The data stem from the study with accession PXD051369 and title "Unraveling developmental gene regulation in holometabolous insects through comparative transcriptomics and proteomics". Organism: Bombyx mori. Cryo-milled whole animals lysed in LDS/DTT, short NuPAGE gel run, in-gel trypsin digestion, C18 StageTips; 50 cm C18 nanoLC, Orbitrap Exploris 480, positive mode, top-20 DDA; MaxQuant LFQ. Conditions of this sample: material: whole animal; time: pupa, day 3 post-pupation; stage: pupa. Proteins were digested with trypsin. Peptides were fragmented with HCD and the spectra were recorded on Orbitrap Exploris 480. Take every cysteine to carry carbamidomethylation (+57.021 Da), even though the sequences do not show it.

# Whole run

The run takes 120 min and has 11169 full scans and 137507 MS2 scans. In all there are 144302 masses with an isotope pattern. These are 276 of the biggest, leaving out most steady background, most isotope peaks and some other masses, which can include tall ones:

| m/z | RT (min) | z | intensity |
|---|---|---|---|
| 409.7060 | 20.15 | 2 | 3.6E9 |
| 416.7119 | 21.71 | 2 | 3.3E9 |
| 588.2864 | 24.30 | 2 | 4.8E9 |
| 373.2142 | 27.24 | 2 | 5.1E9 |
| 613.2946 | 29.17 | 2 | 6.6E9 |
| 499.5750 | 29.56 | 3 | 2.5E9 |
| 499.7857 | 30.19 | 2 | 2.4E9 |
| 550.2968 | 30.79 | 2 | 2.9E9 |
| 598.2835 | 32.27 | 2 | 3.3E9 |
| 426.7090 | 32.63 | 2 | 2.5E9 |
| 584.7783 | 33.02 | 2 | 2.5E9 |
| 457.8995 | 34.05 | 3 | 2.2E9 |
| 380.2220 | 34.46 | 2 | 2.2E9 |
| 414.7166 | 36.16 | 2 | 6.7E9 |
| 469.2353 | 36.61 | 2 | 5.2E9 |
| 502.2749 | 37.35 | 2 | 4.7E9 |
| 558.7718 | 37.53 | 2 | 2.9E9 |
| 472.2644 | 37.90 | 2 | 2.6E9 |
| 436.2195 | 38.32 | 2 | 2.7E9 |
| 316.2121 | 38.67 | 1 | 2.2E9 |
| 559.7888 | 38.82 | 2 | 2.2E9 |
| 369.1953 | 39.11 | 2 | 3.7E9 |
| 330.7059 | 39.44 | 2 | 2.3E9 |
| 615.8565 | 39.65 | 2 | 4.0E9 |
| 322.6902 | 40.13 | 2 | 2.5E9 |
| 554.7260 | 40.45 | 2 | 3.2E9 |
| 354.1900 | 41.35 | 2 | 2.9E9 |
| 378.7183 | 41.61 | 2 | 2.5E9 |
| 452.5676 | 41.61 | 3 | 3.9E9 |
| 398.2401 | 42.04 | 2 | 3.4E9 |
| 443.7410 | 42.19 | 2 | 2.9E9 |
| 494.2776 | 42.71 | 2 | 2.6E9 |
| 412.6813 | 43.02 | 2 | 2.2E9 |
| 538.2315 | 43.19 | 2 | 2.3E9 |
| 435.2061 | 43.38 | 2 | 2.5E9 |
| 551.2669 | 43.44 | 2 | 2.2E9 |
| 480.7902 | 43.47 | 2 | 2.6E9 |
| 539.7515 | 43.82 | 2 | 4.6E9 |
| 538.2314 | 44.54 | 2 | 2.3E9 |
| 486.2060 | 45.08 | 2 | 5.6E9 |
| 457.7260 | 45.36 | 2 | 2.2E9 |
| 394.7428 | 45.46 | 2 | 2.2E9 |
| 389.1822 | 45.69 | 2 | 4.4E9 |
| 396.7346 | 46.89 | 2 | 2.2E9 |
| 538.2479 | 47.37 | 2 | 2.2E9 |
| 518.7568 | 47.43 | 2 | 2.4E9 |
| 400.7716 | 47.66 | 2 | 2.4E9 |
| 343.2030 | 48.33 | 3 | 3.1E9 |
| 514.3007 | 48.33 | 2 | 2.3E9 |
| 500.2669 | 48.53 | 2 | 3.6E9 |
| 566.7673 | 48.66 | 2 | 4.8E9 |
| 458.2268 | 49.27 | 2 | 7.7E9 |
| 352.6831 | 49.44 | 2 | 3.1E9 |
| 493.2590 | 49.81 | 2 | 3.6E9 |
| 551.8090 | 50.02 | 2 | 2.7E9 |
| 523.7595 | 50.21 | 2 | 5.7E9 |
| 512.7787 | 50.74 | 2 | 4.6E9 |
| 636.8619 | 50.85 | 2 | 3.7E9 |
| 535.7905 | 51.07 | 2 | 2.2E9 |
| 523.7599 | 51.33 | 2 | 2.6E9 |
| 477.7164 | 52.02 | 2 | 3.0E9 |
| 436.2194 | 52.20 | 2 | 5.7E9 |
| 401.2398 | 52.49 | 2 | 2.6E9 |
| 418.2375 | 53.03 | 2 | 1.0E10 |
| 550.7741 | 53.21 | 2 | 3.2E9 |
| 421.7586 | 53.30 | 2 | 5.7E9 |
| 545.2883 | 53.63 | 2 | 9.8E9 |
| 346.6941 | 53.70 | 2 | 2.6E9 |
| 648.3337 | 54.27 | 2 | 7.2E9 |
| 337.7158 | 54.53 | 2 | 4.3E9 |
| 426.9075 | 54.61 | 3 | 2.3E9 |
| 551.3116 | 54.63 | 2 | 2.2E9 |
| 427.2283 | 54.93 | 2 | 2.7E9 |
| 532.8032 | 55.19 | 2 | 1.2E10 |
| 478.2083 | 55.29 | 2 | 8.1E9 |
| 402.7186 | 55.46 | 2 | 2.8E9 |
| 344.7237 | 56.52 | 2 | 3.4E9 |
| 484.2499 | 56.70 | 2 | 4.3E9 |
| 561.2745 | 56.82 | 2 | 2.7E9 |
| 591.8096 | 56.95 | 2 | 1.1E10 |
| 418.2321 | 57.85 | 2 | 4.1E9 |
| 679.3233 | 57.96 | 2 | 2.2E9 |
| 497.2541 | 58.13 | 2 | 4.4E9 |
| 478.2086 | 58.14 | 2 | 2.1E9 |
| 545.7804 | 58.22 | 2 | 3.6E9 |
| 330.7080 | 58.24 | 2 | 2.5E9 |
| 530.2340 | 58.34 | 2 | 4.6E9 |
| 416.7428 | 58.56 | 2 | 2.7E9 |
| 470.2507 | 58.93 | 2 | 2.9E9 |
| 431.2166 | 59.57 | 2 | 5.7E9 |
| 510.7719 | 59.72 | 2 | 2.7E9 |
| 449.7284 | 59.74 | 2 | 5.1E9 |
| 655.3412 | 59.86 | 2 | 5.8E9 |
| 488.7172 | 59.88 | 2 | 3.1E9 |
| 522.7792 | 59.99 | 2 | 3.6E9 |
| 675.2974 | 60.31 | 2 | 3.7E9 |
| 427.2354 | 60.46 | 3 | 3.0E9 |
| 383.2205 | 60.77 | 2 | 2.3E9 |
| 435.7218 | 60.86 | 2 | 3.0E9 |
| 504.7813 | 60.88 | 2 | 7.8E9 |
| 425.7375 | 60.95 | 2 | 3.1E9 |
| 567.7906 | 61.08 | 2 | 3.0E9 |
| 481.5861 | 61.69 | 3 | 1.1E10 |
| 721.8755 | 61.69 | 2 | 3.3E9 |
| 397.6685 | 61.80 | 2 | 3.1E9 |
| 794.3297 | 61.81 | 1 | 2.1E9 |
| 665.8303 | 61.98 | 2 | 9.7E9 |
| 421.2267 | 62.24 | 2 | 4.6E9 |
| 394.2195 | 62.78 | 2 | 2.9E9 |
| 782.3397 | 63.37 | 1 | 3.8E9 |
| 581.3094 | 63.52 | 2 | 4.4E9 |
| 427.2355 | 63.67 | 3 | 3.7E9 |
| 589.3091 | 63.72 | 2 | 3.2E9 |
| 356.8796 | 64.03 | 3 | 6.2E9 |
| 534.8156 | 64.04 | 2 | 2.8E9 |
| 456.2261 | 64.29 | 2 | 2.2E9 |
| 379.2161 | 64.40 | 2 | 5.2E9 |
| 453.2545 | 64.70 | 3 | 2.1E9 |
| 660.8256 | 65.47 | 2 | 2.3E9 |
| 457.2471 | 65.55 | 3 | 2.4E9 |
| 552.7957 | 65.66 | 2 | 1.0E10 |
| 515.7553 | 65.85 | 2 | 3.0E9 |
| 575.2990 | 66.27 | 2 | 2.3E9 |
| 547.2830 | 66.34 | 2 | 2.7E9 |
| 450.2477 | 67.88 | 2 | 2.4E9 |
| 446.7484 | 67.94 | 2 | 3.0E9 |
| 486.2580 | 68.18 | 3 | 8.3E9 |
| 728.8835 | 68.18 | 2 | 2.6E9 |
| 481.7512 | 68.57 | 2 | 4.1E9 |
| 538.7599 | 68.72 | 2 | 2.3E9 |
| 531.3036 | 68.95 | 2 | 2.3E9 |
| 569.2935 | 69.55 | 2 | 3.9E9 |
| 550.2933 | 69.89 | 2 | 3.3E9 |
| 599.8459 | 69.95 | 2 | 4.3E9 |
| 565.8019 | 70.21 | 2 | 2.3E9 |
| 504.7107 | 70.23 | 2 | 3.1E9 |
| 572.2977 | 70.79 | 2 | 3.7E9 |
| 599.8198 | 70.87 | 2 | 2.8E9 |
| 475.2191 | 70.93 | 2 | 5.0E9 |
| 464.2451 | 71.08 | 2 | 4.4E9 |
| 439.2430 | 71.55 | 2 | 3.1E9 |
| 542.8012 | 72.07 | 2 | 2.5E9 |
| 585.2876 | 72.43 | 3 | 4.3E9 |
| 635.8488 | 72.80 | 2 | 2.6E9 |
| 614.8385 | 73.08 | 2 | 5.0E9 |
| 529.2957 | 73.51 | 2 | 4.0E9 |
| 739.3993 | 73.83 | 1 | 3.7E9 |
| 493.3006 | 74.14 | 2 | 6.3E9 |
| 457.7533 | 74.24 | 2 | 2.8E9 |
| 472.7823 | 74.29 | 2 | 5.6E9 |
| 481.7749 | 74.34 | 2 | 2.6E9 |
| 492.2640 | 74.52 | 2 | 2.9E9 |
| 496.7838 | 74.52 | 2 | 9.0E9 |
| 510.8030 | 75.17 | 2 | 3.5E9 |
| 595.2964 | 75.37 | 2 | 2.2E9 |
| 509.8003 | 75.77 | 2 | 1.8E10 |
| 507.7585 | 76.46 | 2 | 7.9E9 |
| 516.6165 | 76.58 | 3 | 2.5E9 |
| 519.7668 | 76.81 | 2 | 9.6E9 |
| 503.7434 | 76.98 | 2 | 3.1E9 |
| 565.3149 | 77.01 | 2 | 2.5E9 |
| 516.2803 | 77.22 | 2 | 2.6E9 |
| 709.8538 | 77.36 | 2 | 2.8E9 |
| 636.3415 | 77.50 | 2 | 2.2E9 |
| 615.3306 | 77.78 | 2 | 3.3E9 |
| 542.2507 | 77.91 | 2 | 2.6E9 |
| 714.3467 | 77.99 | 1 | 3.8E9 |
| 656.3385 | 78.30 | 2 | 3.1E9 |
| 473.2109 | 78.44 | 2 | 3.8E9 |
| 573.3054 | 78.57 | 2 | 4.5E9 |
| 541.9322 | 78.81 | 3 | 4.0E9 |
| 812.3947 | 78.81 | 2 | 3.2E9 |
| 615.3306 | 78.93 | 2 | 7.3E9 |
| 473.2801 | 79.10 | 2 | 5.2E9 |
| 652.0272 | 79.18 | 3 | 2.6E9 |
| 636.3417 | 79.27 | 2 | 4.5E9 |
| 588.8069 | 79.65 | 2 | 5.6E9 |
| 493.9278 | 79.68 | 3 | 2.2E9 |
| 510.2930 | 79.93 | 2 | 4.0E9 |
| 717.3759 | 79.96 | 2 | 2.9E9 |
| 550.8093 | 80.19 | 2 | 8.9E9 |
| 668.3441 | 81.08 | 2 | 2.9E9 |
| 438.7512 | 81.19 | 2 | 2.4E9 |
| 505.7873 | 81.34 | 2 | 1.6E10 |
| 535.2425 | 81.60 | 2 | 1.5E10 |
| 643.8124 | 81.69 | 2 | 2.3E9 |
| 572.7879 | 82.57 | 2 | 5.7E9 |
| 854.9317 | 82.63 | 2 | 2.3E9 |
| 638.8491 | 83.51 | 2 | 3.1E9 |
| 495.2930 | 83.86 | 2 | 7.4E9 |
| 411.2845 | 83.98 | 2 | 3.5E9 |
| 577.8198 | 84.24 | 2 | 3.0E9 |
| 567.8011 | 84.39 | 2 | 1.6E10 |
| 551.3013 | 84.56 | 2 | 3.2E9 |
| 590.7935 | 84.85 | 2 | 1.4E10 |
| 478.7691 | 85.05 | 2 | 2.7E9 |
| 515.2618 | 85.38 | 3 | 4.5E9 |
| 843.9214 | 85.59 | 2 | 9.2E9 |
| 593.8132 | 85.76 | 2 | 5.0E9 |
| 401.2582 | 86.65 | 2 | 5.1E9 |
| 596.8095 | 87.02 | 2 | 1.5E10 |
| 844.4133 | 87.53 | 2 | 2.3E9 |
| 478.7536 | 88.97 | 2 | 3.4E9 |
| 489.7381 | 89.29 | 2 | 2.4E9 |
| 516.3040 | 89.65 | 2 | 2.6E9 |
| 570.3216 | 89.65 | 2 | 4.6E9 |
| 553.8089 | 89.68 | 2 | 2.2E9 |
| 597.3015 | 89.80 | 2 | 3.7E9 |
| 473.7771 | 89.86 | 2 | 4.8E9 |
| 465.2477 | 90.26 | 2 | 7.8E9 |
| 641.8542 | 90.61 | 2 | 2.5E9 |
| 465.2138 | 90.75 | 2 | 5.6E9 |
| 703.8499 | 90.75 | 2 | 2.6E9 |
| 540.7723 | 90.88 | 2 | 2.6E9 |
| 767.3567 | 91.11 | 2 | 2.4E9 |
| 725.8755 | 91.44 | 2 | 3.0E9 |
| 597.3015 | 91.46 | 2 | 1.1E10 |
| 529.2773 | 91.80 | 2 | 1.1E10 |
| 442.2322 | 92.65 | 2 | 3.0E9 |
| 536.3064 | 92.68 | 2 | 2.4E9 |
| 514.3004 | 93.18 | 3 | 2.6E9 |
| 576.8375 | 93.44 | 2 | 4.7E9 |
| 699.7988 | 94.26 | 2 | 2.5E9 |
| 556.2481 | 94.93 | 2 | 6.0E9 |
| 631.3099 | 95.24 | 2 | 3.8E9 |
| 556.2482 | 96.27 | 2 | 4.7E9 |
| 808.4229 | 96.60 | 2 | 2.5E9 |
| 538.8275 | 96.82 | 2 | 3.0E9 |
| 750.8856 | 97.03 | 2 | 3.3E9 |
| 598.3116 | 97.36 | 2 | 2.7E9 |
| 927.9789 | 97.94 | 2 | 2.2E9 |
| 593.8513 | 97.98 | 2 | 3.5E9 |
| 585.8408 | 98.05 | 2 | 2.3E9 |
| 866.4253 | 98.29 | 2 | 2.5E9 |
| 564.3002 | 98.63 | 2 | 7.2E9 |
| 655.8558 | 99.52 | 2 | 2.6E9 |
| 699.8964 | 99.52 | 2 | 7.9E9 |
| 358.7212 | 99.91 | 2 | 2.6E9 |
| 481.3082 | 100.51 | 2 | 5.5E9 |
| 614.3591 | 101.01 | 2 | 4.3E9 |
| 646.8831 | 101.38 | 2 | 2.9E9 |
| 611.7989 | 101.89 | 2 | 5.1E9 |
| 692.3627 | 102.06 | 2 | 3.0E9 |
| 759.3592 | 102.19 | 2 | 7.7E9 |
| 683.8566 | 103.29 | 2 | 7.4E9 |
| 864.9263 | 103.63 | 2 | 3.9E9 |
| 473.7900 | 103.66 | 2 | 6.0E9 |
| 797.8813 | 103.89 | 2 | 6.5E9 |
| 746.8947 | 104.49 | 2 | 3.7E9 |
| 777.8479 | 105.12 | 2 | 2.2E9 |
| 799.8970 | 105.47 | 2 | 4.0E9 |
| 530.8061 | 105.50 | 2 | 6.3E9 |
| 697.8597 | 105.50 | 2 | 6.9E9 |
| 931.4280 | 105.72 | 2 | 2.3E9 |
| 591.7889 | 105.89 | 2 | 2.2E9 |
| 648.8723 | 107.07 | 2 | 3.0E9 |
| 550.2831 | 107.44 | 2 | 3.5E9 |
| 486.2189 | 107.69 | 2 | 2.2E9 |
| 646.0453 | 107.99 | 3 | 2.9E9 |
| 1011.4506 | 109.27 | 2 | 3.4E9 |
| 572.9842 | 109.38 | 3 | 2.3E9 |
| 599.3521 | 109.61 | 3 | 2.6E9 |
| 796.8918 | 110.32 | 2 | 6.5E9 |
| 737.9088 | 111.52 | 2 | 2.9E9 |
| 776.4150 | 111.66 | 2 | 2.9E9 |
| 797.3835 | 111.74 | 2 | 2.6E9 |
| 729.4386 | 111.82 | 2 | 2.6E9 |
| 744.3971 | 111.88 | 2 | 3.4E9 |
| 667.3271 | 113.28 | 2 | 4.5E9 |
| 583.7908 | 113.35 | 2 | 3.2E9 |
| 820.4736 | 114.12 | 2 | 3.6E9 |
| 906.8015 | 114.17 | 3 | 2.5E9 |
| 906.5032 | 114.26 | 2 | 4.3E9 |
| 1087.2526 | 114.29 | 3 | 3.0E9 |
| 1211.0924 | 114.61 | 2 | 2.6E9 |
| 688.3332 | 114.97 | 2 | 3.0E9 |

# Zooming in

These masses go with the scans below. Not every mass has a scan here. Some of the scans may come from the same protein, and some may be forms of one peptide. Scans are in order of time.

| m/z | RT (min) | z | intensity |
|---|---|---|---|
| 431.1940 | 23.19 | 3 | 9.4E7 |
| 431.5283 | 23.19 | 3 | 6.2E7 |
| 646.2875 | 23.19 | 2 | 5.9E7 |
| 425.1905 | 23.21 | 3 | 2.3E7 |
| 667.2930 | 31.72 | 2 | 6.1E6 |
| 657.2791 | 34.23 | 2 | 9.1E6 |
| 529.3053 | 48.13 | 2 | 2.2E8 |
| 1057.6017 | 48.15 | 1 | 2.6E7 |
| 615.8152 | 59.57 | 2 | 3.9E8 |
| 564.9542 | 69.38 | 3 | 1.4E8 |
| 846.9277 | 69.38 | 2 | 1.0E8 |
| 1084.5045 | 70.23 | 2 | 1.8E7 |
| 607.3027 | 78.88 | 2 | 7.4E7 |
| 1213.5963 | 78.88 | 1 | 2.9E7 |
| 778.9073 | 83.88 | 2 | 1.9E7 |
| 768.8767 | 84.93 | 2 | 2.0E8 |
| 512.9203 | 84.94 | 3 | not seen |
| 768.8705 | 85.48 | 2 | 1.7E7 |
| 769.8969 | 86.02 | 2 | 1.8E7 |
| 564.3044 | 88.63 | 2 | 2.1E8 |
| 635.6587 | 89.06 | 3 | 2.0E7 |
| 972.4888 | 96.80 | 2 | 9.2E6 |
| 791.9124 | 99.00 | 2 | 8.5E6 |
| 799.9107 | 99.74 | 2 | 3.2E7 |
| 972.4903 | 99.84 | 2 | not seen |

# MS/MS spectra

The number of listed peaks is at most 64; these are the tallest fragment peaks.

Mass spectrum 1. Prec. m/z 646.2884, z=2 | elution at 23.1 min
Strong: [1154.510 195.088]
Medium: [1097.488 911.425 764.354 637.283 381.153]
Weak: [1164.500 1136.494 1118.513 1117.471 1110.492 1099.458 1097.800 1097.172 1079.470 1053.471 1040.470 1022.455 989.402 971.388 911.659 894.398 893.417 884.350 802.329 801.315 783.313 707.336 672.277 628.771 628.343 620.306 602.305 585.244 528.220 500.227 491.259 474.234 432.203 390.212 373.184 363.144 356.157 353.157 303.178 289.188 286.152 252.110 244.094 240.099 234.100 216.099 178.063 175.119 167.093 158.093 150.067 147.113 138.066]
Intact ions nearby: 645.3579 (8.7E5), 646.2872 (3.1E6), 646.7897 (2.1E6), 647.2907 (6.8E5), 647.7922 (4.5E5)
Peak labels:
y1: 175.12
y2: 303.18
y3: 390.21
y4: 491.26
y5: 620.31
y6: 707.34
y7: 764.35
y8: 911.43
y9: 1040.47
y10: 1097.49
y11: 1154.51
b2: 195.09
b3: 252.11
b4: 381.15
b5: 528.22
b6: 585.24
b7: 672.28
b8: 801.32
b10: 989.40
b11: 1117.47
y1-NH3: 158.09
y2-NH3: 286.15
y3-NH3: 373.18
y4-NH3: 474.23
y8-H2O: 893.42
y8-NH3: 894.40
y9-H2O: 1022.46
y10-H2O: 1079.47
y11-H2O: 1136.49
b3-H2O: 234.10
b4-H2O: 363.14
b8-H2O: 783.31
b9-H2O: 884.35
b10-H2O: 971.39
b11-H2O: 1099.46
a2: 167.09
a4: 353.16
a5: 500.23
prec-H2O++: 637.28
internal SQ: 216.10
internal GGE: 244.09
Top candidate: HGGEFGSETSQR (99%)
Source protein: Hemolin (A0A8R2R804)

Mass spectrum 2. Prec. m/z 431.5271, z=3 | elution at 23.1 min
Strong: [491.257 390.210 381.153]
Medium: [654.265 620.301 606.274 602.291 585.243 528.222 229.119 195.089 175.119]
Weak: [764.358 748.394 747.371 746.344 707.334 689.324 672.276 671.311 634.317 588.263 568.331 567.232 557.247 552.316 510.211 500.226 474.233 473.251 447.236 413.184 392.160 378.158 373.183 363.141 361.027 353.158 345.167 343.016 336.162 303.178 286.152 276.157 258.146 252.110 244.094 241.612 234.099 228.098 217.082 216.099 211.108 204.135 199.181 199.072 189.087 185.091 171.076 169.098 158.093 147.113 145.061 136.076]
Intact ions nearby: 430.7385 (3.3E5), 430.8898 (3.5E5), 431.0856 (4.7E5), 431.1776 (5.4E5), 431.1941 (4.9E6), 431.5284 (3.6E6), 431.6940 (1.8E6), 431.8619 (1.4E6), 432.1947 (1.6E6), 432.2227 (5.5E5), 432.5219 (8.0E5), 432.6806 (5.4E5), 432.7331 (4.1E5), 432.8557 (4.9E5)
Peak labels:
y1: 175.12
y2: 303.18
y3: 390.21
y4: 491.26
y5: 620.30
y6: 707.33
y7: 764.36
b2: 195.09
b3: 252.11
b4: 381.15
b5: 528.22
b6: 585.24
b7: 672.28
y1-NH3: 158.09
y2-NH3: 286.15
y3-NH3: 373.18
y4-H2O: 473.25
y4-NH3: 474.23
y5-H2O: 602.29
y6-H2O: 689.32
y6-H2O++: 345.17
y7-H2O: 746.34
b3-H2O: 234.10
b4-H2O: 363.14
b5-H2O: 510.21
b6-H2O: 567.23
b7-H2O: 654.27
b8-H2O++: 392.16
a4: 353.16
a5: 500.23
a6: 557.25
internal GS: 145.06
internal TS-H2O: 171.08
internal TS: 189.09
internal SE-H2O: 199.07
internal SQ: 216.10
internal SE: 217.08
internal GGE: 244.09
Top candidate: HGGEFGSETSQR isolated at M+1 (99%)
Source protein: Hemolin (A0A8R2R804)

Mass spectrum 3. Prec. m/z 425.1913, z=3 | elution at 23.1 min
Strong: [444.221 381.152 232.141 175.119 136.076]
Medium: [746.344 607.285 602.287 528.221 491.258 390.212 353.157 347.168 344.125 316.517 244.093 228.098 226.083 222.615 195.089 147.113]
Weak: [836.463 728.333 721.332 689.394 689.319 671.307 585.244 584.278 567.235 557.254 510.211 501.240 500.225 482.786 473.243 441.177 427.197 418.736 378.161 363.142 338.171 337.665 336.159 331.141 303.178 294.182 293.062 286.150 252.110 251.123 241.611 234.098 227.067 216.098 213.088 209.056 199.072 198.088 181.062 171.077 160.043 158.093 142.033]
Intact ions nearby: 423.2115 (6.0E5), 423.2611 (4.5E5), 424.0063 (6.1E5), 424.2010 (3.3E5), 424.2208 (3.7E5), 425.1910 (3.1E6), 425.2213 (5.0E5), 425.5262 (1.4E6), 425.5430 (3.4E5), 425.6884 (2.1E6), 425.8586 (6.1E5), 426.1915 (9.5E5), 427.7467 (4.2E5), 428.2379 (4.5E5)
Relative to scan 1, this peptide measures about 18.01 Da lighter. The peaks in common include that scan's b3, b4, b5, b6, y1, y2, y3 and y4. Shifted by that mass: that scan's y5 to 602.29, y6 to 689.32, y7 to 746.34.
Peak labels:
y1: 175.12
y2: 303.18
y3: 390.21
y4: 491.26
y5: 602.29
y6: 689.32
y7: 746.34
b2: 195.09
b3: 252.11
b4: 381.15
b5: 528.22
b6: 585.24
y1-NH3: 158.09
y2-NH3: 286.15
y4-H2O: 473.24
y5-H2O: 584.28
y6-H2O: 671.31
y6-H2O++: 336.16
y7-H2O: 728.33
b3-H2O: 234.10
b4-H2O: 363.14
b5-H2O: 510.21
b6-H2O: 567.24
a4: 353.16
a5: 500.23
internal GGE-H2O: 226.08
internal GGE: 244.09
Top candidate: HGGEFGSE[Dehydrated]TSQR (80%) / HGGEFGSET[Dehydrated]SQR (5%)
Source protein: Hemolin (A0A8R2R804)

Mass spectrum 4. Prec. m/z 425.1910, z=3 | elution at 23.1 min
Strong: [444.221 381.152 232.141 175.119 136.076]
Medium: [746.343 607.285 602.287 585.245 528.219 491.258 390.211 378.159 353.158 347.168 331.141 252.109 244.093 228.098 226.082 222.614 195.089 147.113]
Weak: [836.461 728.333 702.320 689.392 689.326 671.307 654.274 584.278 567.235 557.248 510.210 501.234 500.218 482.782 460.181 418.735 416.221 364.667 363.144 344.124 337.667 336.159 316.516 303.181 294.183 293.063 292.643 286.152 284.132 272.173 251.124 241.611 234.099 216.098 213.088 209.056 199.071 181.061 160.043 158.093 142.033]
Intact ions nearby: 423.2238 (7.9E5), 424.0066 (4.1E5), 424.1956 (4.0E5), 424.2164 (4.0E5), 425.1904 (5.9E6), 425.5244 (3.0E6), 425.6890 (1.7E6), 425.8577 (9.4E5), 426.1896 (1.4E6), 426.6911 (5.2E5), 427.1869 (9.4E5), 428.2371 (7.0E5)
Relative to scan 1, the neutral mass is about 18.01 Da lighter. The peaks in common include scan 1's b3, b4, b5, b6, y1, y2, y3 and y4. Moved by the same mass: that scan's y5 to 602.29, y6 to 689.33, y7 to 746.34.
Peak labels:
y1: 175.12
y2: 303.18
y3: 390.21
y4: 491.26
y5: 602.29
y6: 689.33
y7: 746.34
b2: 195.09
b3: 252.11
b4: 381.15
b5: 528.22
b6: 585.25
y1-NH3: 158.09
y2-NH3: 286.15
y5-H2O: 584.28
y5-H2O++: 292.64
y6-H2O: 671.31
y6-H2O++: 336.16
y7-H2O: 728.33
y7-H2O++: 364.67
b3-H2O: 234.10
b4-H2O: 363.14
b5-H2O: 510.21
b6-H2O: 567.24
b7-H2O: 654.27
a4: 353.16
a6: 557.25
internal SE[Dehydrated]-H2O: 181.06
internal SE[Dehydrated]: 199.07
internal E[Dehydrated]T: 213.09
internal SQ: 216.10
internal GGE-H2O: 226.08
internal GGE: 244.09
Top candidate: HGGEFGSE[Dehydrated]TSQR (85%)
Source protein: Hemolin (A0A8R2R804)

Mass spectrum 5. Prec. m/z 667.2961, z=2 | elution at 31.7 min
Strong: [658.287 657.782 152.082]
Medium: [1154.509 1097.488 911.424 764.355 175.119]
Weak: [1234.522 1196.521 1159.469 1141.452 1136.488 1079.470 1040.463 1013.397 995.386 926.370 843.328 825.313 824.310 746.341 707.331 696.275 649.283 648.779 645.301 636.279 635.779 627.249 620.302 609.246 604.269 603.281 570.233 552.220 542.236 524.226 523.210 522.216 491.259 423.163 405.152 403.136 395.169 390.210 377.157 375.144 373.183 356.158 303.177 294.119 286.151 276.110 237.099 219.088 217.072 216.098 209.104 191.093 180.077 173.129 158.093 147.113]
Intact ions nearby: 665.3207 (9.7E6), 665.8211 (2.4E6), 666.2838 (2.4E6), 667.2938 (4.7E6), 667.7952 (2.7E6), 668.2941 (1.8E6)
Compared with scan 1, the neutral mass is about 42.02 Da heavier. Recurring here: scan 1's y4, y5, y6, y7, y8, y9, y10 and y11. Shifted by that mass: that scan's b2 to 237.10, b3 to 294.12, b4 to 423.16, b5 to 570.23, b6 to 627.25.
Peak labels:
y1: 175.12
y2: 303.18
y3: 390.21
y4: 491.26
y5: 620.30
y6: 707.33
y7: 764.36
y8: 911.42
y9: 1040.46
y10: 1097.49
y11: 1154.51
b1: 180.08
b2: 237.10
b3: 294.12
b4: 423.16
b5: 570.23
b6: 627.25
b8: 843.33
b11: 1159.47
y1-NH3: 158.09
y2-NH3: 286.15
y3-NH3: 373.18
y7-H2O: 746.34
y10-H2O: 1079.47
y11-H2O: 1136.49
b2-H2O: 219.09
b3-H2O: 276.11
b4-H2O: 405.15
b5-H2O: 552.22
b6-H2O: 609.25
b7-H2O: 696.28
b8-H2O: 825.31
b9-H2O: 926.37
b10-H2O: 1013.40
b11-H2O: 1141.45
a1: 152.08
a2: 209.10
a4: 395.17
a5: 542.24
prec-H2O++: 658.29
internal SQ: 216.10
Top candidate: [Acetyl]-HGGEFGSETSQR (80%)
Source protein: Hemolin (A0A8R2R804), if the peptide is right

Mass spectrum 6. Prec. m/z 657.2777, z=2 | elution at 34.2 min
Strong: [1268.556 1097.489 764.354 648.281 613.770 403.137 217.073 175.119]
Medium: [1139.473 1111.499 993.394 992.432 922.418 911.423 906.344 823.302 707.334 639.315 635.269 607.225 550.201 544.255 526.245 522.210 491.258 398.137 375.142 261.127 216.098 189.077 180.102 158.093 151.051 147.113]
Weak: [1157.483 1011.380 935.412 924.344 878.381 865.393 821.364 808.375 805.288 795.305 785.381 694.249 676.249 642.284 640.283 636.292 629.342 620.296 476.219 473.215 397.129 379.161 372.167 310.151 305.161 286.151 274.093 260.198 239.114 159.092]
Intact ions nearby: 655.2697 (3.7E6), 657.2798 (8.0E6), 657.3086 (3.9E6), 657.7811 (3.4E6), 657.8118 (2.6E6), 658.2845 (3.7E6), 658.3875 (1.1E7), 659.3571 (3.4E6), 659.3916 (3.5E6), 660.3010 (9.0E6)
Peak labels: nothing assigned
Top candidate: not identified

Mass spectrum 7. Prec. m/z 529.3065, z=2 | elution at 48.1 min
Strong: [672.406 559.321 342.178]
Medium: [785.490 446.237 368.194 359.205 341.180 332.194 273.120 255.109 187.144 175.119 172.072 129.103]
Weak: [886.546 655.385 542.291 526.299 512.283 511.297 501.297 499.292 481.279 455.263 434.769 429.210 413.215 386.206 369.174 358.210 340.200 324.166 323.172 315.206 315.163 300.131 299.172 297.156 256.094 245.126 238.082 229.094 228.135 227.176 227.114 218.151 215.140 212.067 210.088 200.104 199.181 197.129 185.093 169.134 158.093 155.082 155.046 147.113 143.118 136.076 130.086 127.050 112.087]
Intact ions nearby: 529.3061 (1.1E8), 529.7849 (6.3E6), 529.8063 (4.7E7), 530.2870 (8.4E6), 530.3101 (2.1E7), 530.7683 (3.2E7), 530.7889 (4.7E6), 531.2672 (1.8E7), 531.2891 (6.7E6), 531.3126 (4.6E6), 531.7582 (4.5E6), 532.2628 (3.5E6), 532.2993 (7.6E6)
Peak labels:
y1: 147.11
y2: 218.15
y3: 332.19
y4: 446.24
y5: 559.32
y6: 672.41
y7: 785.49
y8: 886.55
b2: 172.07
b3: 273.12
b4: 386.21
b5: 499.29
y1-H2O: 129.10
y1-NH3: 130.09
y4-NH3: 429.21
y5-NH3: 542.29
y6-NH3: 655.39
y8-H2O++: 434.77
b2-NH3: 155.05
b3-H2O: 255.11
b3-NH3: 256.09
b4-H2O: 368.19
b4-NH3: 369.17
b5-H2O: 481.28
a3: 245.13
a4: 358.21
internal TL-CO: 187.14
internal TL-H2O: 197.13
internal LI-CO: 199.18
internal TL: 215.14
internal LI: 227.18
internal IN: 228.14
internal NN: 229.09
internal NNA: 300.13
internal INN: 342.18
internal INNA: 413.22
internal IINN: 455.26
Top candidate: GNTLIINNAK (99%)
Source protein: Hemolin (A0A8R2R804)

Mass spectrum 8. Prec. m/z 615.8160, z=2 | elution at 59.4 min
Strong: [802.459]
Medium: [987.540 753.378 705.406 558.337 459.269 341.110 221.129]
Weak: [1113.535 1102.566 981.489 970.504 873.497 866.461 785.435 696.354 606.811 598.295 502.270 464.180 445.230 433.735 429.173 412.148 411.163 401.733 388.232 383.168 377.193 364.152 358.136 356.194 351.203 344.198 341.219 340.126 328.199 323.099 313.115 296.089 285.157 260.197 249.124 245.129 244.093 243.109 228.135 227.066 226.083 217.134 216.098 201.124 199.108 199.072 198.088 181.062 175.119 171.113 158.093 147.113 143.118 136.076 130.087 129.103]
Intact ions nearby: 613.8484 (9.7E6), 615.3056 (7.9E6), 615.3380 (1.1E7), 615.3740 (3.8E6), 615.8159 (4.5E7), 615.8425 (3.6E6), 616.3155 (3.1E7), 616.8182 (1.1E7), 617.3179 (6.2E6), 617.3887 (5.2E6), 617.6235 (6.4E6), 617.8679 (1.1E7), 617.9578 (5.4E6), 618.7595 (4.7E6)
Peak labels:
y1: 175.12
y3: 388.23
y4: 459.27
y5: 558.34
y6: 705.41
y7: 802.46
y7++: 401.73
y8: 873.50
y9: 987.54
y10: 1102.57
b2: 244.09
b3: 358.14
b4: 429.17
y1-NH3: 158.09
y7-NH3: 785.44
y9-NH3: 970.50
b2-H2O: 226.08
b2-NH3: 227.07
b3-H2O: 340.13
b3-NH3: 341.11
b4-H2O: 411.16
b4-NH3: 412.15
a2: 216.10
prec-H2O++: 606.81
internal VA-CO: 143.12
internal VA: 171.11
internal PF-CO: 217.13
internal PF: 245.13
internal VAN: 285.16
internal PFV: 344.20
Top candidate: QDNAPFVANVR (99%)
Source protein: Hemolin (A0A8R2R804)

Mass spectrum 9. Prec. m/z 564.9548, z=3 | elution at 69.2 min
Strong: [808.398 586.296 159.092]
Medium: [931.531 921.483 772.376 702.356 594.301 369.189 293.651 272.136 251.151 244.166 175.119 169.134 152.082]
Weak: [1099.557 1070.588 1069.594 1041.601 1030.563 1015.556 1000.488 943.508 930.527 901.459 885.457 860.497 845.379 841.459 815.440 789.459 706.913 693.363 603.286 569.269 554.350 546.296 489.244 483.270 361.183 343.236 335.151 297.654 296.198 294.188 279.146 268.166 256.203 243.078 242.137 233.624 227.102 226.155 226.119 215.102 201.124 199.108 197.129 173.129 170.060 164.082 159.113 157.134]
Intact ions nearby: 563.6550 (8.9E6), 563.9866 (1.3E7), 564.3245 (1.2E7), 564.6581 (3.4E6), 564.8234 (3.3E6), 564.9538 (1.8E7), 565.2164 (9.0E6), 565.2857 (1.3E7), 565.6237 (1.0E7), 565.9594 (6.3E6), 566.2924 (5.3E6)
Peak labels:
y1: 175.12
y3: 361.18
y4: 489.24
y5: 586.30
y5++: 293.65
y6: 772.38
y7: 885.46
y8: 1000.49
y9: 1099.56
b2: 272.14
b3: 369.19
b4++: 233.62
b5: 594.30
b5++: 297.65
b6: 693.36
b7: 808.40
b8: 921.48
y5-NH3: 569.27
y12-H2O++: 702.36
internal VD: 215.10
internal PQ: 226.12
immonium W: 159.09
Top candidate: RDPPQVDIWPQGER (99%)
Source protein: Hemolin (A0A8R2R804)

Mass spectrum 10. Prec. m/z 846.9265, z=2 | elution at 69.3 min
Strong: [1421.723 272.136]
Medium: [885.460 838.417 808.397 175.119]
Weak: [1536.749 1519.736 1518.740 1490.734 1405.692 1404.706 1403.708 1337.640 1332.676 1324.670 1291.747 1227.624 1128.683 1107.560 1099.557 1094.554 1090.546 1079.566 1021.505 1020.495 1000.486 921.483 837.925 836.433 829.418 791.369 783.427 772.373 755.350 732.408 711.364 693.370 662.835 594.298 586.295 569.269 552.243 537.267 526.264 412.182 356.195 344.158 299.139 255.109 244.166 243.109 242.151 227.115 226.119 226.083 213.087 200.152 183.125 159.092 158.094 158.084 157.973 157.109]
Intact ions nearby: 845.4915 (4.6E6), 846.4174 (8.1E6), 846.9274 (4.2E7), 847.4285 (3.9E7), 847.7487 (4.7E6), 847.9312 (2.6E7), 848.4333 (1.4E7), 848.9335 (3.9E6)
The same neutral mass as scan 9, at another charge and at about the same time. Recurring here: scan 9's b7, b8, y1, y5, y6, y7, y8 and y9.
Peak labels:
y1: 175.12
y5: 586.30
y6: 772.37
y7: 885.46
y8: 1000.49
y9: 1099.56
y10: 1227.62
y11: 1324.67
y11++: 662.84
y12: 1421.72
y12++: 711.36
y13: 1536.75
b2: 272.14
b5: 594.30
b6: 693.37
b7: 808.40
b8: 921.48
b9: 1107.56
b11: 1332.68
b13: 1518.74
y1-H2O: 157.11
y1-NH3: 158.09
y3-NH3: 344.16
y5-NH3: 569.27
y6-NH3: 755.35
y12-H2O: 1403.71
y12-NH3: 1404.71
b2-NH3: 255.11
b7-NH3: 791.37
a9: 1079.57
a13: 1490.73
prec-H2O++: 837.93
prec-NH3++: 838.42
internal DP: 213.09
internal PQ: 226.12
internal PQGE: 412.18
internal PPQVD: 537.27
immonium W: 159.09
b13 isotope: 1519.74
Top candidate: RDPPQVDIWPQGER (99%)
Source protein: Hemolin (A0A8R2R804)

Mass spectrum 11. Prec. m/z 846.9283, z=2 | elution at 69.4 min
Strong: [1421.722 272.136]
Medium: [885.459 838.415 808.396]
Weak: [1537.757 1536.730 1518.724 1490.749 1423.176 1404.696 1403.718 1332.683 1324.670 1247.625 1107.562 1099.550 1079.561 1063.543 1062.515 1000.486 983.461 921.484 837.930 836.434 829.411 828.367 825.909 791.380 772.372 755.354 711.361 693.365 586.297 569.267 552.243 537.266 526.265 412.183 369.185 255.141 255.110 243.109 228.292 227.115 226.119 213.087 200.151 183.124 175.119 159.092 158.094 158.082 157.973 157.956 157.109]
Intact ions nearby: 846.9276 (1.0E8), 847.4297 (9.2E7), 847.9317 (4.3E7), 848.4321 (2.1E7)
Same neutral mass as scan 9, in a different charge state and at about the same time. The peaks in common include that scan's b7, b8, y1, y5, y6, y7, y8 and y9.
Peak labels:
y1: 175.12
y5: 586.30
y6: 772.37
y7: 885.46
y8: 1000.49
y9: 1099.55
y11: 1324.67
y12: 1421.72
y12++: 711.36
y13: 1536.73
b2: 272.14
b3: 369.19
b6: 693.37
b7: 808.40
b8: 921.48
b9: 1107.56
b11: 1332.68
b13: 1518.72
y1-H2O: 157.11
y1-NH3: 158.09
y5-NH3: 569.27
y6-NH3: 755.35
y8-NH3: 983.46
y12-H2O: 1403.72
y12-NH3: 1404.70
b2-NH3: 255.11
b7-NH3: 791.38
a9: 1079.56
a13: 1490.75
prec-H2O++: 837.93
prec-NH3++: 838.42
internal DP: 213.09
internal PQ: 226.12
internal PQGE: 412.18
internal PPQVD: 537.27
immonium W: 159.09
Top candidate: RDPPQVDIWPQGER (99%)
Source protein: Hemolin (A0A8R2R804)

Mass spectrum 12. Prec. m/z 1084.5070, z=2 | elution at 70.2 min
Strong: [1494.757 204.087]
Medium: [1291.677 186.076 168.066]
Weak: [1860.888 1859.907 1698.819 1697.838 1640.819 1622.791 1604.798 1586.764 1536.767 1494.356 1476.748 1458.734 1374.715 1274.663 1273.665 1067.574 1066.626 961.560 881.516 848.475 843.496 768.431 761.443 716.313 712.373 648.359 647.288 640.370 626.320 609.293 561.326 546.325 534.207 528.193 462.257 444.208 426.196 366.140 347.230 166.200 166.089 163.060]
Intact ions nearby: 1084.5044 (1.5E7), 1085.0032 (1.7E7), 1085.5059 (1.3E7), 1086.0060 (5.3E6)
Peak labels:
y3: 347.23
y4: 462.26
y5: 561.33
y6: 648.36
y7: 761.44
y8: 848.48
y9: 961.56
b4: 444.21
b4-H2O: 426.20
b6-H2O: 626.32
HexNAc-2H2O oxonium: 168.07
HexNAc-H2O oxonium: 186.08
HexNAc oxonium: 204.09
HexHexNAc oxonium: 366.14
Hex2HexNAc oxonium: 528.19
Y0: 1291.68
Y1: 1494.76
Y1+Fuc: 1640.82
Y2: 1697.84
Y3: 1859.91
Top candidate: ESN[Glycan:HexNAc2Hex2Fuc1]ISISVDSLK (90%)
Source protein: Hemolin (A0A8R2R804)

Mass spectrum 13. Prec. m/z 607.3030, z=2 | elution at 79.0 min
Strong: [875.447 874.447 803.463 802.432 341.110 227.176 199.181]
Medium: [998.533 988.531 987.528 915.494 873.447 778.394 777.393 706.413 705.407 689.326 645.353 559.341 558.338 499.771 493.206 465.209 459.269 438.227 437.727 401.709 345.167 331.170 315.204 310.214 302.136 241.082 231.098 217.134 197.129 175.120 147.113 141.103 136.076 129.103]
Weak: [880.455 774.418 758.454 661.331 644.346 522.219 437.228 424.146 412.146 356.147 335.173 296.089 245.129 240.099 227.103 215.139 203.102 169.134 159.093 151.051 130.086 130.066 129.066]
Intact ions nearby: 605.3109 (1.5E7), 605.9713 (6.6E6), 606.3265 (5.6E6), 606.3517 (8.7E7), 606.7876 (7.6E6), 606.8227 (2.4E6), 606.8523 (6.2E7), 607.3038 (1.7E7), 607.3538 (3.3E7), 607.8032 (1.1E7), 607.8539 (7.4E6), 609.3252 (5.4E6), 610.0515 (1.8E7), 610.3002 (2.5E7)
Against scan 8, the neutral mass is about 17.03 Da lighter. The peaks in common include scan 8's y1, y4, y5 and y6. Moved by the same mass: that scan's b3 to 341.11, b4 to 412.15.
Peak labels:
y1: 175.12
y4: 459.27
y5: 558.34
y6: 705.41
b3: 341.11
b4: 412.15
Top candidate: [Gln->pyro-Glu]-QDNAPFVANVR (90%)
Source protein: Hemolin (A0A8R2R804)

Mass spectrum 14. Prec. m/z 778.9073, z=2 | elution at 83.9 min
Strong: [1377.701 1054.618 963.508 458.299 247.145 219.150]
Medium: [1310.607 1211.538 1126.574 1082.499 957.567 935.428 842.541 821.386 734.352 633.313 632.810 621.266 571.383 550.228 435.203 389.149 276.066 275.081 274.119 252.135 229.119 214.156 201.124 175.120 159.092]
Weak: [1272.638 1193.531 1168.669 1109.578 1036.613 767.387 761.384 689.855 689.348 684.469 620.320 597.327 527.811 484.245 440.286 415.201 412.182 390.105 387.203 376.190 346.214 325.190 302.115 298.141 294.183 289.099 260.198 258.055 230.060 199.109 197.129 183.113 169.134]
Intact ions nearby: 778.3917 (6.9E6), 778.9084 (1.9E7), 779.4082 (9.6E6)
Peak labels:
y2: 260.20
y4: 458.30
y5: 571.38
y6: 684.47
y8: 842.54
y9: 957.57
y10: 1054.62
y10++: 527.81
y11: 1168.67
b2: 229.12
b3: 389.15
y4-H2O: 440.29
y10-H2O: 1036.61
b10-NH3: 1082.50
a2: 201.12
internal PDGTI: 484.25
internal PDGTIL: 597.33
Top candidate: IDCNPDGTILPTIK (99%)
Source protein: Hemolin (A0A8R2R804)

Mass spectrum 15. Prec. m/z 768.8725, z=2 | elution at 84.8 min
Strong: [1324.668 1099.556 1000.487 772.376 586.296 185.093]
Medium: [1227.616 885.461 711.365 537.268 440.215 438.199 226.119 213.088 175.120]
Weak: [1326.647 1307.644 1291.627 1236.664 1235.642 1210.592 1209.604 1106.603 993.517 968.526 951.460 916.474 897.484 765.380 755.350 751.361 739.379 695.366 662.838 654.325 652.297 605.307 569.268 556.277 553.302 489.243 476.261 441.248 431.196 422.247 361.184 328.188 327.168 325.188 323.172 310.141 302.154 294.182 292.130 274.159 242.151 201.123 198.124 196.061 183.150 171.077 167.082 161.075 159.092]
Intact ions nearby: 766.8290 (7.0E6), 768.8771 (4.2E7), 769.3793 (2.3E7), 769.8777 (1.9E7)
Against scan 10, this peptide measures about 156.11 Da lighter. The peaks in common include scan 10's y6, y7, y8, y9, y10, y11, y11++ and y12++. Moved by the same mass: that scan's b5 to 438.20 (b4 here), b6 to 537.27 (b5 here), b7 to 652.30 (b6 here), b8 to 765.38 (b7 here), b9 to 951.46 (b8 here).
Peak labels:
y1: 175.12
y3: 361.18
y4: 489.24
y5: 586.30
y6: 772.38
y7: 885.46
y8: 1000.49
y9: 1099.56
y10: 1227.62
y11: 1324.67
y11++: 662.84
y12++: 711.37
b2: 213.09
b3: 310.14
b4: 438.20
b5: 537.27
b6: 652.30
b7: 765.38
b8: 951.46
y5-NH3: 569.27
y6-NH3: 755.35
y10-H2O: 1209.60
y10-NH3: 1210.59
y10-H2O++: 605.31
y11-NH3: 1307.64
y11-NH3++: 654.33
b3-H2O: 292.13
a2: 185.09
internal PQ-CO: 198.12
internal PQ: 226.12
internal PPQ: 323.17
internal PQV: 325.19
internal VDI: 328.19
internal PQVD: 440.22
internal PQVDI: 553.30
internal PQVDIW: 739.38
immonium W: 159.09
Top candidate: DPPQVDIWPQGER (90%)
Source protein: Hemolin (A0A8R2R804)

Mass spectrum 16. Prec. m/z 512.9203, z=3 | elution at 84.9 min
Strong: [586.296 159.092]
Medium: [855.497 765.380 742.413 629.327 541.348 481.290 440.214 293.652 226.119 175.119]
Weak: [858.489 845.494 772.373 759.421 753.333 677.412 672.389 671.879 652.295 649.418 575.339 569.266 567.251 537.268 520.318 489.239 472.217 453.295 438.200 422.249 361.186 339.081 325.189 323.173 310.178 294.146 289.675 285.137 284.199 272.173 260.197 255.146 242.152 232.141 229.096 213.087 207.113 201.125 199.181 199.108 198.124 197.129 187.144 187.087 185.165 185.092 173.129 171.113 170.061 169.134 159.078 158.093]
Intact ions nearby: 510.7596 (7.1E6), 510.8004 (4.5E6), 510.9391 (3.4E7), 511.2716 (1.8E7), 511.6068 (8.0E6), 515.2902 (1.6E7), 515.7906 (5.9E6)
The same neutral mass as scan 15, in a different charge state and at about the same time. The peaks in common include scan 15's b5, b6, b7, y1, y3, y4, y5 and y6.
Peak labels:
y1: 175.12
y3: 361.19
y4: 489.24
y5: 586.30
y5++: 293.65
y6: 772.37
b2: 213.09
b4: 438.20
b5: 537.27
b6: 652.30
b7: 765.38
y1-NH3: 158.09
y4-NH3: 472.22
y5-NH3: 569.27
y5-NH3++: 285.14
a2: 185.09
internal PQ-CO: 198.12
internal PQ: 226.12
internal PPQ: 323.17
internal PQV: 325.19
internal PQVD: 440.21
immonium W: 159.09
Top candidate: DPPQVDIWPQGER (99%)
Source protein: Hemolin (A0A8R2R804)

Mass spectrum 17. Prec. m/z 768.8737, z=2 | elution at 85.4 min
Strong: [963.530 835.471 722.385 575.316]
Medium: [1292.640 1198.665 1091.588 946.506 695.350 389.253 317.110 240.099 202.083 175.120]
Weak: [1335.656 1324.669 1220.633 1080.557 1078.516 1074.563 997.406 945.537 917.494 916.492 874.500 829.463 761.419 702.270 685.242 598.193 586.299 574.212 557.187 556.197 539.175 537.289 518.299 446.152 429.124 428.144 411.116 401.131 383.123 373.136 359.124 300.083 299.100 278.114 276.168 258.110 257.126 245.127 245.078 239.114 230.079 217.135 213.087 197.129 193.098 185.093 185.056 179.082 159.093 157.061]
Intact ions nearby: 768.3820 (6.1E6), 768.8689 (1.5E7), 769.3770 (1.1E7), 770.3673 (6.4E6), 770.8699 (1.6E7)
Same precursor as scan 15. Shared peaks include that scan's b2, y1, y5 and y11.
Peak labels:
y1: 175.12
y5: 586.30
y11: 1324.67
b2: 213.09
a2: 185.09
immonium W: 159.09
Top candidate: DPPQVDIWPQGER (90%)
Source protein: Hemolin (A0A8R2R804)

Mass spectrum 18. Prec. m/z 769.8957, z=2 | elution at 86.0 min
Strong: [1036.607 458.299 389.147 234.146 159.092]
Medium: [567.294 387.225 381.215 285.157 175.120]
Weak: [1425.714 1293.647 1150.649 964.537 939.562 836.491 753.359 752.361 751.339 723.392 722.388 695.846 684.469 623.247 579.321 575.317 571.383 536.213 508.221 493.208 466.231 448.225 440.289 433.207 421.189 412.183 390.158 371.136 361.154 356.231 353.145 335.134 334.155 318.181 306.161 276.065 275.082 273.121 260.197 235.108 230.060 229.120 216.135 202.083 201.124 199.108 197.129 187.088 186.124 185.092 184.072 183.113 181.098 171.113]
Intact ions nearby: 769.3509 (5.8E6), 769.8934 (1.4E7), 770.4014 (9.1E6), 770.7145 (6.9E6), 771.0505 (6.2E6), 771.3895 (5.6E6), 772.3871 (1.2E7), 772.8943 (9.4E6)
Peak labels:
y2: 260.20
y4: 458.30
y5: 571.38
y6: 684.47
y9: 939.56
y10: 1036.61
y11: 1150.65
y13: 1425.71
b2: 229.12
b3: 389.15
y4-H2O: 440.29
y12-NH3: 1293.65
b3-H2O: 371.14
a2: 201.12
a3: 361.15
internal PD[Dehydrated]GT: 353.15
internal PD[Dehydrated]GTI: 466.23
Top candidate: IDCNPD[Dehydrated]GTILPTIK (45%) / IDCNPDGT[Dehydrated]ILPTIK (40%)
Source protein: Hemolin (A0A8R2R804)

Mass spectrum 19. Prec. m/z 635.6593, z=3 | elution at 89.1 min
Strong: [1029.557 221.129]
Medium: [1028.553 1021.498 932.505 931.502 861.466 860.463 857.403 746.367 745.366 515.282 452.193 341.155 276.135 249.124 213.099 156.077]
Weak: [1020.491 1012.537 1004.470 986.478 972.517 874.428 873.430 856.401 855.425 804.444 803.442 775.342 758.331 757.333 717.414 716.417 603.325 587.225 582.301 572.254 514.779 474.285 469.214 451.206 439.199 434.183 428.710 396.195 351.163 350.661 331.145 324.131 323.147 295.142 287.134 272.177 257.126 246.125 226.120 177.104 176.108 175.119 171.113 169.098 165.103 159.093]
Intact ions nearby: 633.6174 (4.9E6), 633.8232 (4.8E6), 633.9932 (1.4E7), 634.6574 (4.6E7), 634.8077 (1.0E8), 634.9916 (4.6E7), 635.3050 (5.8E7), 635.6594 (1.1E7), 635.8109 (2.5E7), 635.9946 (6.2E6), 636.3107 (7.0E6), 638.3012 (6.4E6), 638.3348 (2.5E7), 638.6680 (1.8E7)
Peak labels:
y1: 175.12
y3: 474.29
y4: 603.33
y5: 716.42
y6: 803.44
y7: 860.46
y8: 931.50
y9: 1028.55
y9++: 514.78
b2: 171.11
b3: 331.15
b8: 775.34
b6-H2O: 572.25
b8-H2O: 757.33
b9-H2O: 856.40
internal PAG: 226.12
internal GTQ: 287.13
immonium W: 159.09
y9++ isotope: 515.28
y5 isotope: 717.41
b8-H2O isotope: 758.33
y6 isotope: 804.44
b9-H2O isotope: 857.40
y7 isotope: 861.47
y8 isotope: 932.51
y9 isotope: 1029.56
Top candidate: AVCTGTQGVPAGSIEWIR isolated at M+3 (99%)
Source protein: Hemolin (A0A8R2R804)

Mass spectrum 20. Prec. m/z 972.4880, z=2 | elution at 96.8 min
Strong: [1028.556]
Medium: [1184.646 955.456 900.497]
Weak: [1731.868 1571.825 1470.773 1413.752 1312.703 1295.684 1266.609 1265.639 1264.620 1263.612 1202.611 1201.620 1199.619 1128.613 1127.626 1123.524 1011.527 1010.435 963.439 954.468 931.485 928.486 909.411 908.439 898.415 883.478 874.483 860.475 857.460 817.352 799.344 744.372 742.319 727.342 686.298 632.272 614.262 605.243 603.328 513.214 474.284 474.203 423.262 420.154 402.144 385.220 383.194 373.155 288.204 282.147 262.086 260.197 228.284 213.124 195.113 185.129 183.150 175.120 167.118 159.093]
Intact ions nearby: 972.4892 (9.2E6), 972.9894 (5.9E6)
Peak labels:
y1: 175.12
y2: 288.20
y3: 474.28
y4: 603.33
y9: 1028.56
y10: 1127.63
y11: 1184.65
y12: 1312.70
y13: 1413.75
y14: 1470.77
y15: 1571.83
y16: 1731.87
b2: 213.12
b3: 373.16
b4: 474.20
b6: 632.27
b8: 817.35
y9-NH3: 1011.53
y12-NH3: 1295.68
b2-H2O: 195.11
b5-H2O: 513.21
b6-H2O: 614.26
b7-H2O: 742.32
b8-H2O: 799.34
b9-H2O: 898.42
b12-H2O: 1123.52
a2: 185.13
internal CT: 262.09
internal CTGT: 420.15
immonium W: 159.09
Top candidate: [Acetyl]-AVCTGTQGVPAGSIEWIR (80%)
Source protein: Hemolin (A0A8R2R804), if the peptide is right

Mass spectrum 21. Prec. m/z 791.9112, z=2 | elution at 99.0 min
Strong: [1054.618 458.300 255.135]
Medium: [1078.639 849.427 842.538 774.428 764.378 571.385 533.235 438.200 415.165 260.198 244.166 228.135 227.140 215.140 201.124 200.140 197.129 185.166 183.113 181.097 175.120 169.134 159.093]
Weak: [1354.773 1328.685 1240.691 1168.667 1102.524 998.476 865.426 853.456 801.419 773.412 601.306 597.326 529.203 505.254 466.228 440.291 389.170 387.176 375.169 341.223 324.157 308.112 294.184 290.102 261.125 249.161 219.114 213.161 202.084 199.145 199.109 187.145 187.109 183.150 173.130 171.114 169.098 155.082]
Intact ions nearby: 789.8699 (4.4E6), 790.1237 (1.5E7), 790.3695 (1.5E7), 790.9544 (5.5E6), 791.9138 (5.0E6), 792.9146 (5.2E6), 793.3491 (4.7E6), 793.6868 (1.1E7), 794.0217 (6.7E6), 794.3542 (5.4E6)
Compared with scan 14, the neutral mass is about 26.01 Da heavier. Recurring here: scan 14's y2, y4, y5, y8, y10 and y11. Moved by the same mass: scan 14's b3 to 415.17.
Peak labels:
y2: 260.20
y4: 458.30
y5: 571.39
y8: 842.54
y10: 1054.62
y11: 1168.67
y12: 1328.69
b2: 255.14
b3: 415.17
b4: 529.20
y4-H2O: 440.29
a2: 227.14
a3: 387.18
internal PDGTIL: 597.33
Top candidate: [Delta:H(2)C(2)]-IDCNPDGTILPTIK (90%)
Source protein: Hemolin (A0A8R2R804)

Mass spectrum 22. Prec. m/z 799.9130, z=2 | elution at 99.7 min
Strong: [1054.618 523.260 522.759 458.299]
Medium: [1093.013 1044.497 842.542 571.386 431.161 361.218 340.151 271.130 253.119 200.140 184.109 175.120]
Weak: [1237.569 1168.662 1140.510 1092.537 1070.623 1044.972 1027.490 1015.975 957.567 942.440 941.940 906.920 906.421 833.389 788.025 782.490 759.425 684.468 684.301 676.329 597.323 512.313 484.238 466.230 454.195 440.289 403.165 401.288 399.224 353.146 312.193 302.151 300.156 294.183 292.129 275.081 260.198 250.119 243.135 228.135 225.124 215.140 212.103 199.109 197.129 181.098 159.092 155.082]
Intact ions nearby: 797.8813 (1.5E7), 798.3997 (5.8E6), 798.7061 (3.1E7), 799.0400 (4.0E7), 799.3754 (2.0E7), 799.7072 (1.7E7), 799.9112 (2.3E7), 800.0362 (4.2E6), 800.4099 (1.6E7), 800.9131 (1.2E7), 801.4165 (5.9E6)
Compared with scan 14, this peptide measures about 42.01 Da heavier. Recurring here: that scan's y2, y4, y5, y6, y8, y9, y10 and y11. Moved by the same mass: scan 14's b2 to 271.13, b3 to 431.16.
Peak labels:
y2: 260.20
y4: 458.30
y5: 571.39
y6: 684.47
y8: 842.54
y9: 957.57
y10: 1054.62
y11: 1168.66
b2: 271.13
b3: 431.16
y4-H2O: 440.29
b2-H2O: 253.12
a2: 243.14
a3: 403.17
internal LPT-H2O: 294.18
internal LPT: 312.19
internal PDGTI: 484.24
internal PDGTIL: 597.32
Top candidate: [Acetyl]-IDCNPDGTILPTIK (85%)
Source protein: Hemolin (A0A8R2R804)

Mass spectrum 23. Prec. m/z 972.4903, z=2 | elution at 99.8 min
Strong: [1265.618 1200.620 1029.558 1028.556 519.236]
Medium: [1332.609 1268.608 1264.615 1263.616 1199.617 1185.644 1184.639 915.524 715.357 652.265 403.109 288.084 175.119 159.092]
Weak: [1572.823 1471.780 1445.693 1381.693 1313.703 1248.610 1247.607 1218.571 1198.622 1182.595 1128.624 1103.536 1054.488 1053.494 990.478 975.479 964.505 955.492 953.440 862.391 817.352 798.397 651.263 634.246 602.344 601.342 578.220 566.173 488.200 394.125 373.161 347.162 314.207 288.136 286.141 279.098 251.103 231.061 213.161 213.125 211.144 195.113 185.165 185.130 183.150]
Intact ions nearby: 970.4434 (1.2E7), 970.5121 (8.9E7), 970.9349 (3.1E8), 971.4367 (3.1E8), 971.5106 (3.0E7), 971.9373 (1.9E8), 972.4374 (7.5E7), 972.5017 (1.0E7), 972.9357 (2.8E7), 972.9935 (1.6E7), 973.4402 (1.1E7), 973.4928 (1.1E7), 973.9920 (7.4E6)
Peak labels:
y1: 175.12
y9: 1028.56
y11: 1184.64
b2: 213.13
b3: 373.16
b8: 817.35
b2-H2O: 195.11
a2: 185.13
immonium W: 159.09
Top candidate: [Acetyl]-AVCTGTQGVPAGSIEWIR (40%)
Source protein: Hemolin (A0A8R2R804), if the peptide is right

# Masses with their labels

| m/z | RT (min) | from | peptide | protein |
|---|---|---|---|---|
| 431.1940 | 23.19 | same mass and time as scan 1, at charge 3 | HGGEFGSETSQR | Hemolin (A0A8R2R804) |
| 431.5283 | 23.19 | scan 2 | HGGEFGSETSQR isolated at M+1 | Hemolin (A0A8R2R804) |
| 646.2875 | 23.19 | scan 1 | HGGEFGSETSQR | Hemolin (A0A8R2R804) |
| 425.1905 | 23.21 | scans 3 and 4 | HGGEFGSE[Dehydrated]TSQR | Hemolin (A0A8R2R804) |
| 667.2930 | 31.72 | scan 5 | [Acetyl]-HGGEFGSETSQR (uncertain) | Hemolin (A0A8R2R804), if the peptide is right |
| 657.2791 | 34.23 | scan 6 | not assigned | - |
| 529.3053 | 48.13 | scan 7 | GNTLIINNAK | Hemolin (A0A8R2R804) |
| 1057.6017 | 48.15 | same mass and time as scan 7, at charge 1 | GNTLIINNAK | Hemolin (A0A8R2R804) |
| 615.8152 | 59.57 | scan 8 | QDNAPFVANVR | Hemolin (A0A8R2R804) |
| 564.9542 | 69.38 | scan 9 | RDPPQVDIWPQGER | Hemolin (A0A8R2R804) |
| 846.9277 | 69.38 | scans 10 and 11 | RDPPQVDIWPQGER | Hemolin (A0A8R2R804) |
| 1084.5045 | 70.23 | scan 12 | ESN[Glycan:HexNAc2Hex2Fuc1]ISISVDSLK | Hemolin (A0A8R2R804) |
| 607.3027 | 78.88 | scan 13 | [Gln->pyro-Glu]-QDNAPFVANVR | Hemolin (A0A8R2R804) |
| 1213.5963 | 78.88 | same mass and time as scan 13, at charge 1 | [Gln->pyro-Glu]-QDNAPFVANVR | Hemolin (A0A8R2R804) |
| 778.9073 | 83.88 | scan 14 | IDCNPDGTILPTIK | Hemolin (A0A8R2R804) |
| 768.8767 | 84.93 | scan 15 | DPPQVDIWPQGER | Hemolin (A0A8R2R804) |
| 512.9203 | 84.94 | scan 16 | DPPQVDIWPQGER | Hemolin (A0A8R2R804) |
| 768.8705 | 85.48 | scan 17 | DPPQVDIWPQGER | Hemolin (A0A8R2R804) |
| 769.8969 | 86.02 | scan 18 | IDCNPD[Dehydrated]GTILPTIK (site uncertain) | Hemolin (A0A8R2R804) |
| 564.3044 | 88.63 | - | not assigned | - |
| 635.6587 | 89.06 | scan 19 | AVCTGTQGVPAGSIEWIR isolated at M+3 | Hemolin (A0A8R2R804) |
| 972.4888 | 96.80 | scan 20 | [Acetyl]-AVCTGTQGVPAGSIEWIR (uncertain) | Hemolin (A0A8R2R804), if the peptide is right |
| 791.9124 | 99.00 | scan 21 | [Delta:H(2)C(2)]-IDCNPDGTILPTIK | Hemolin (A0A8R2R804) |
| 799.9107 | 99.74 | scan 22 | [Acetyl]-IDCNPDGTILPTIK | Hemolin (A0A8R2R804) |
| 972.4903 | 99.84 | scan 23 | [Acetyl]-AVCTGTQGVPAGSIEWIR (only a guess) | Hemolin (A0A8R2R804), if the peptide is right |

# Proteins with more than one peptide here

- Scans 1, 2, 3, 4, 7, 8, 9, 10, 11, 12, 13, 14, 15, 16, 17, 18, 19, 21 and 22: 8 peptides of Hemolin (A0A8R2R804). These scans cover residues 2636-2664, 2712-2723, 2732-2745, 2749-2770 and 2800-2813 of its 4228 residues. Scans 5, 20 and 23 may belong here too.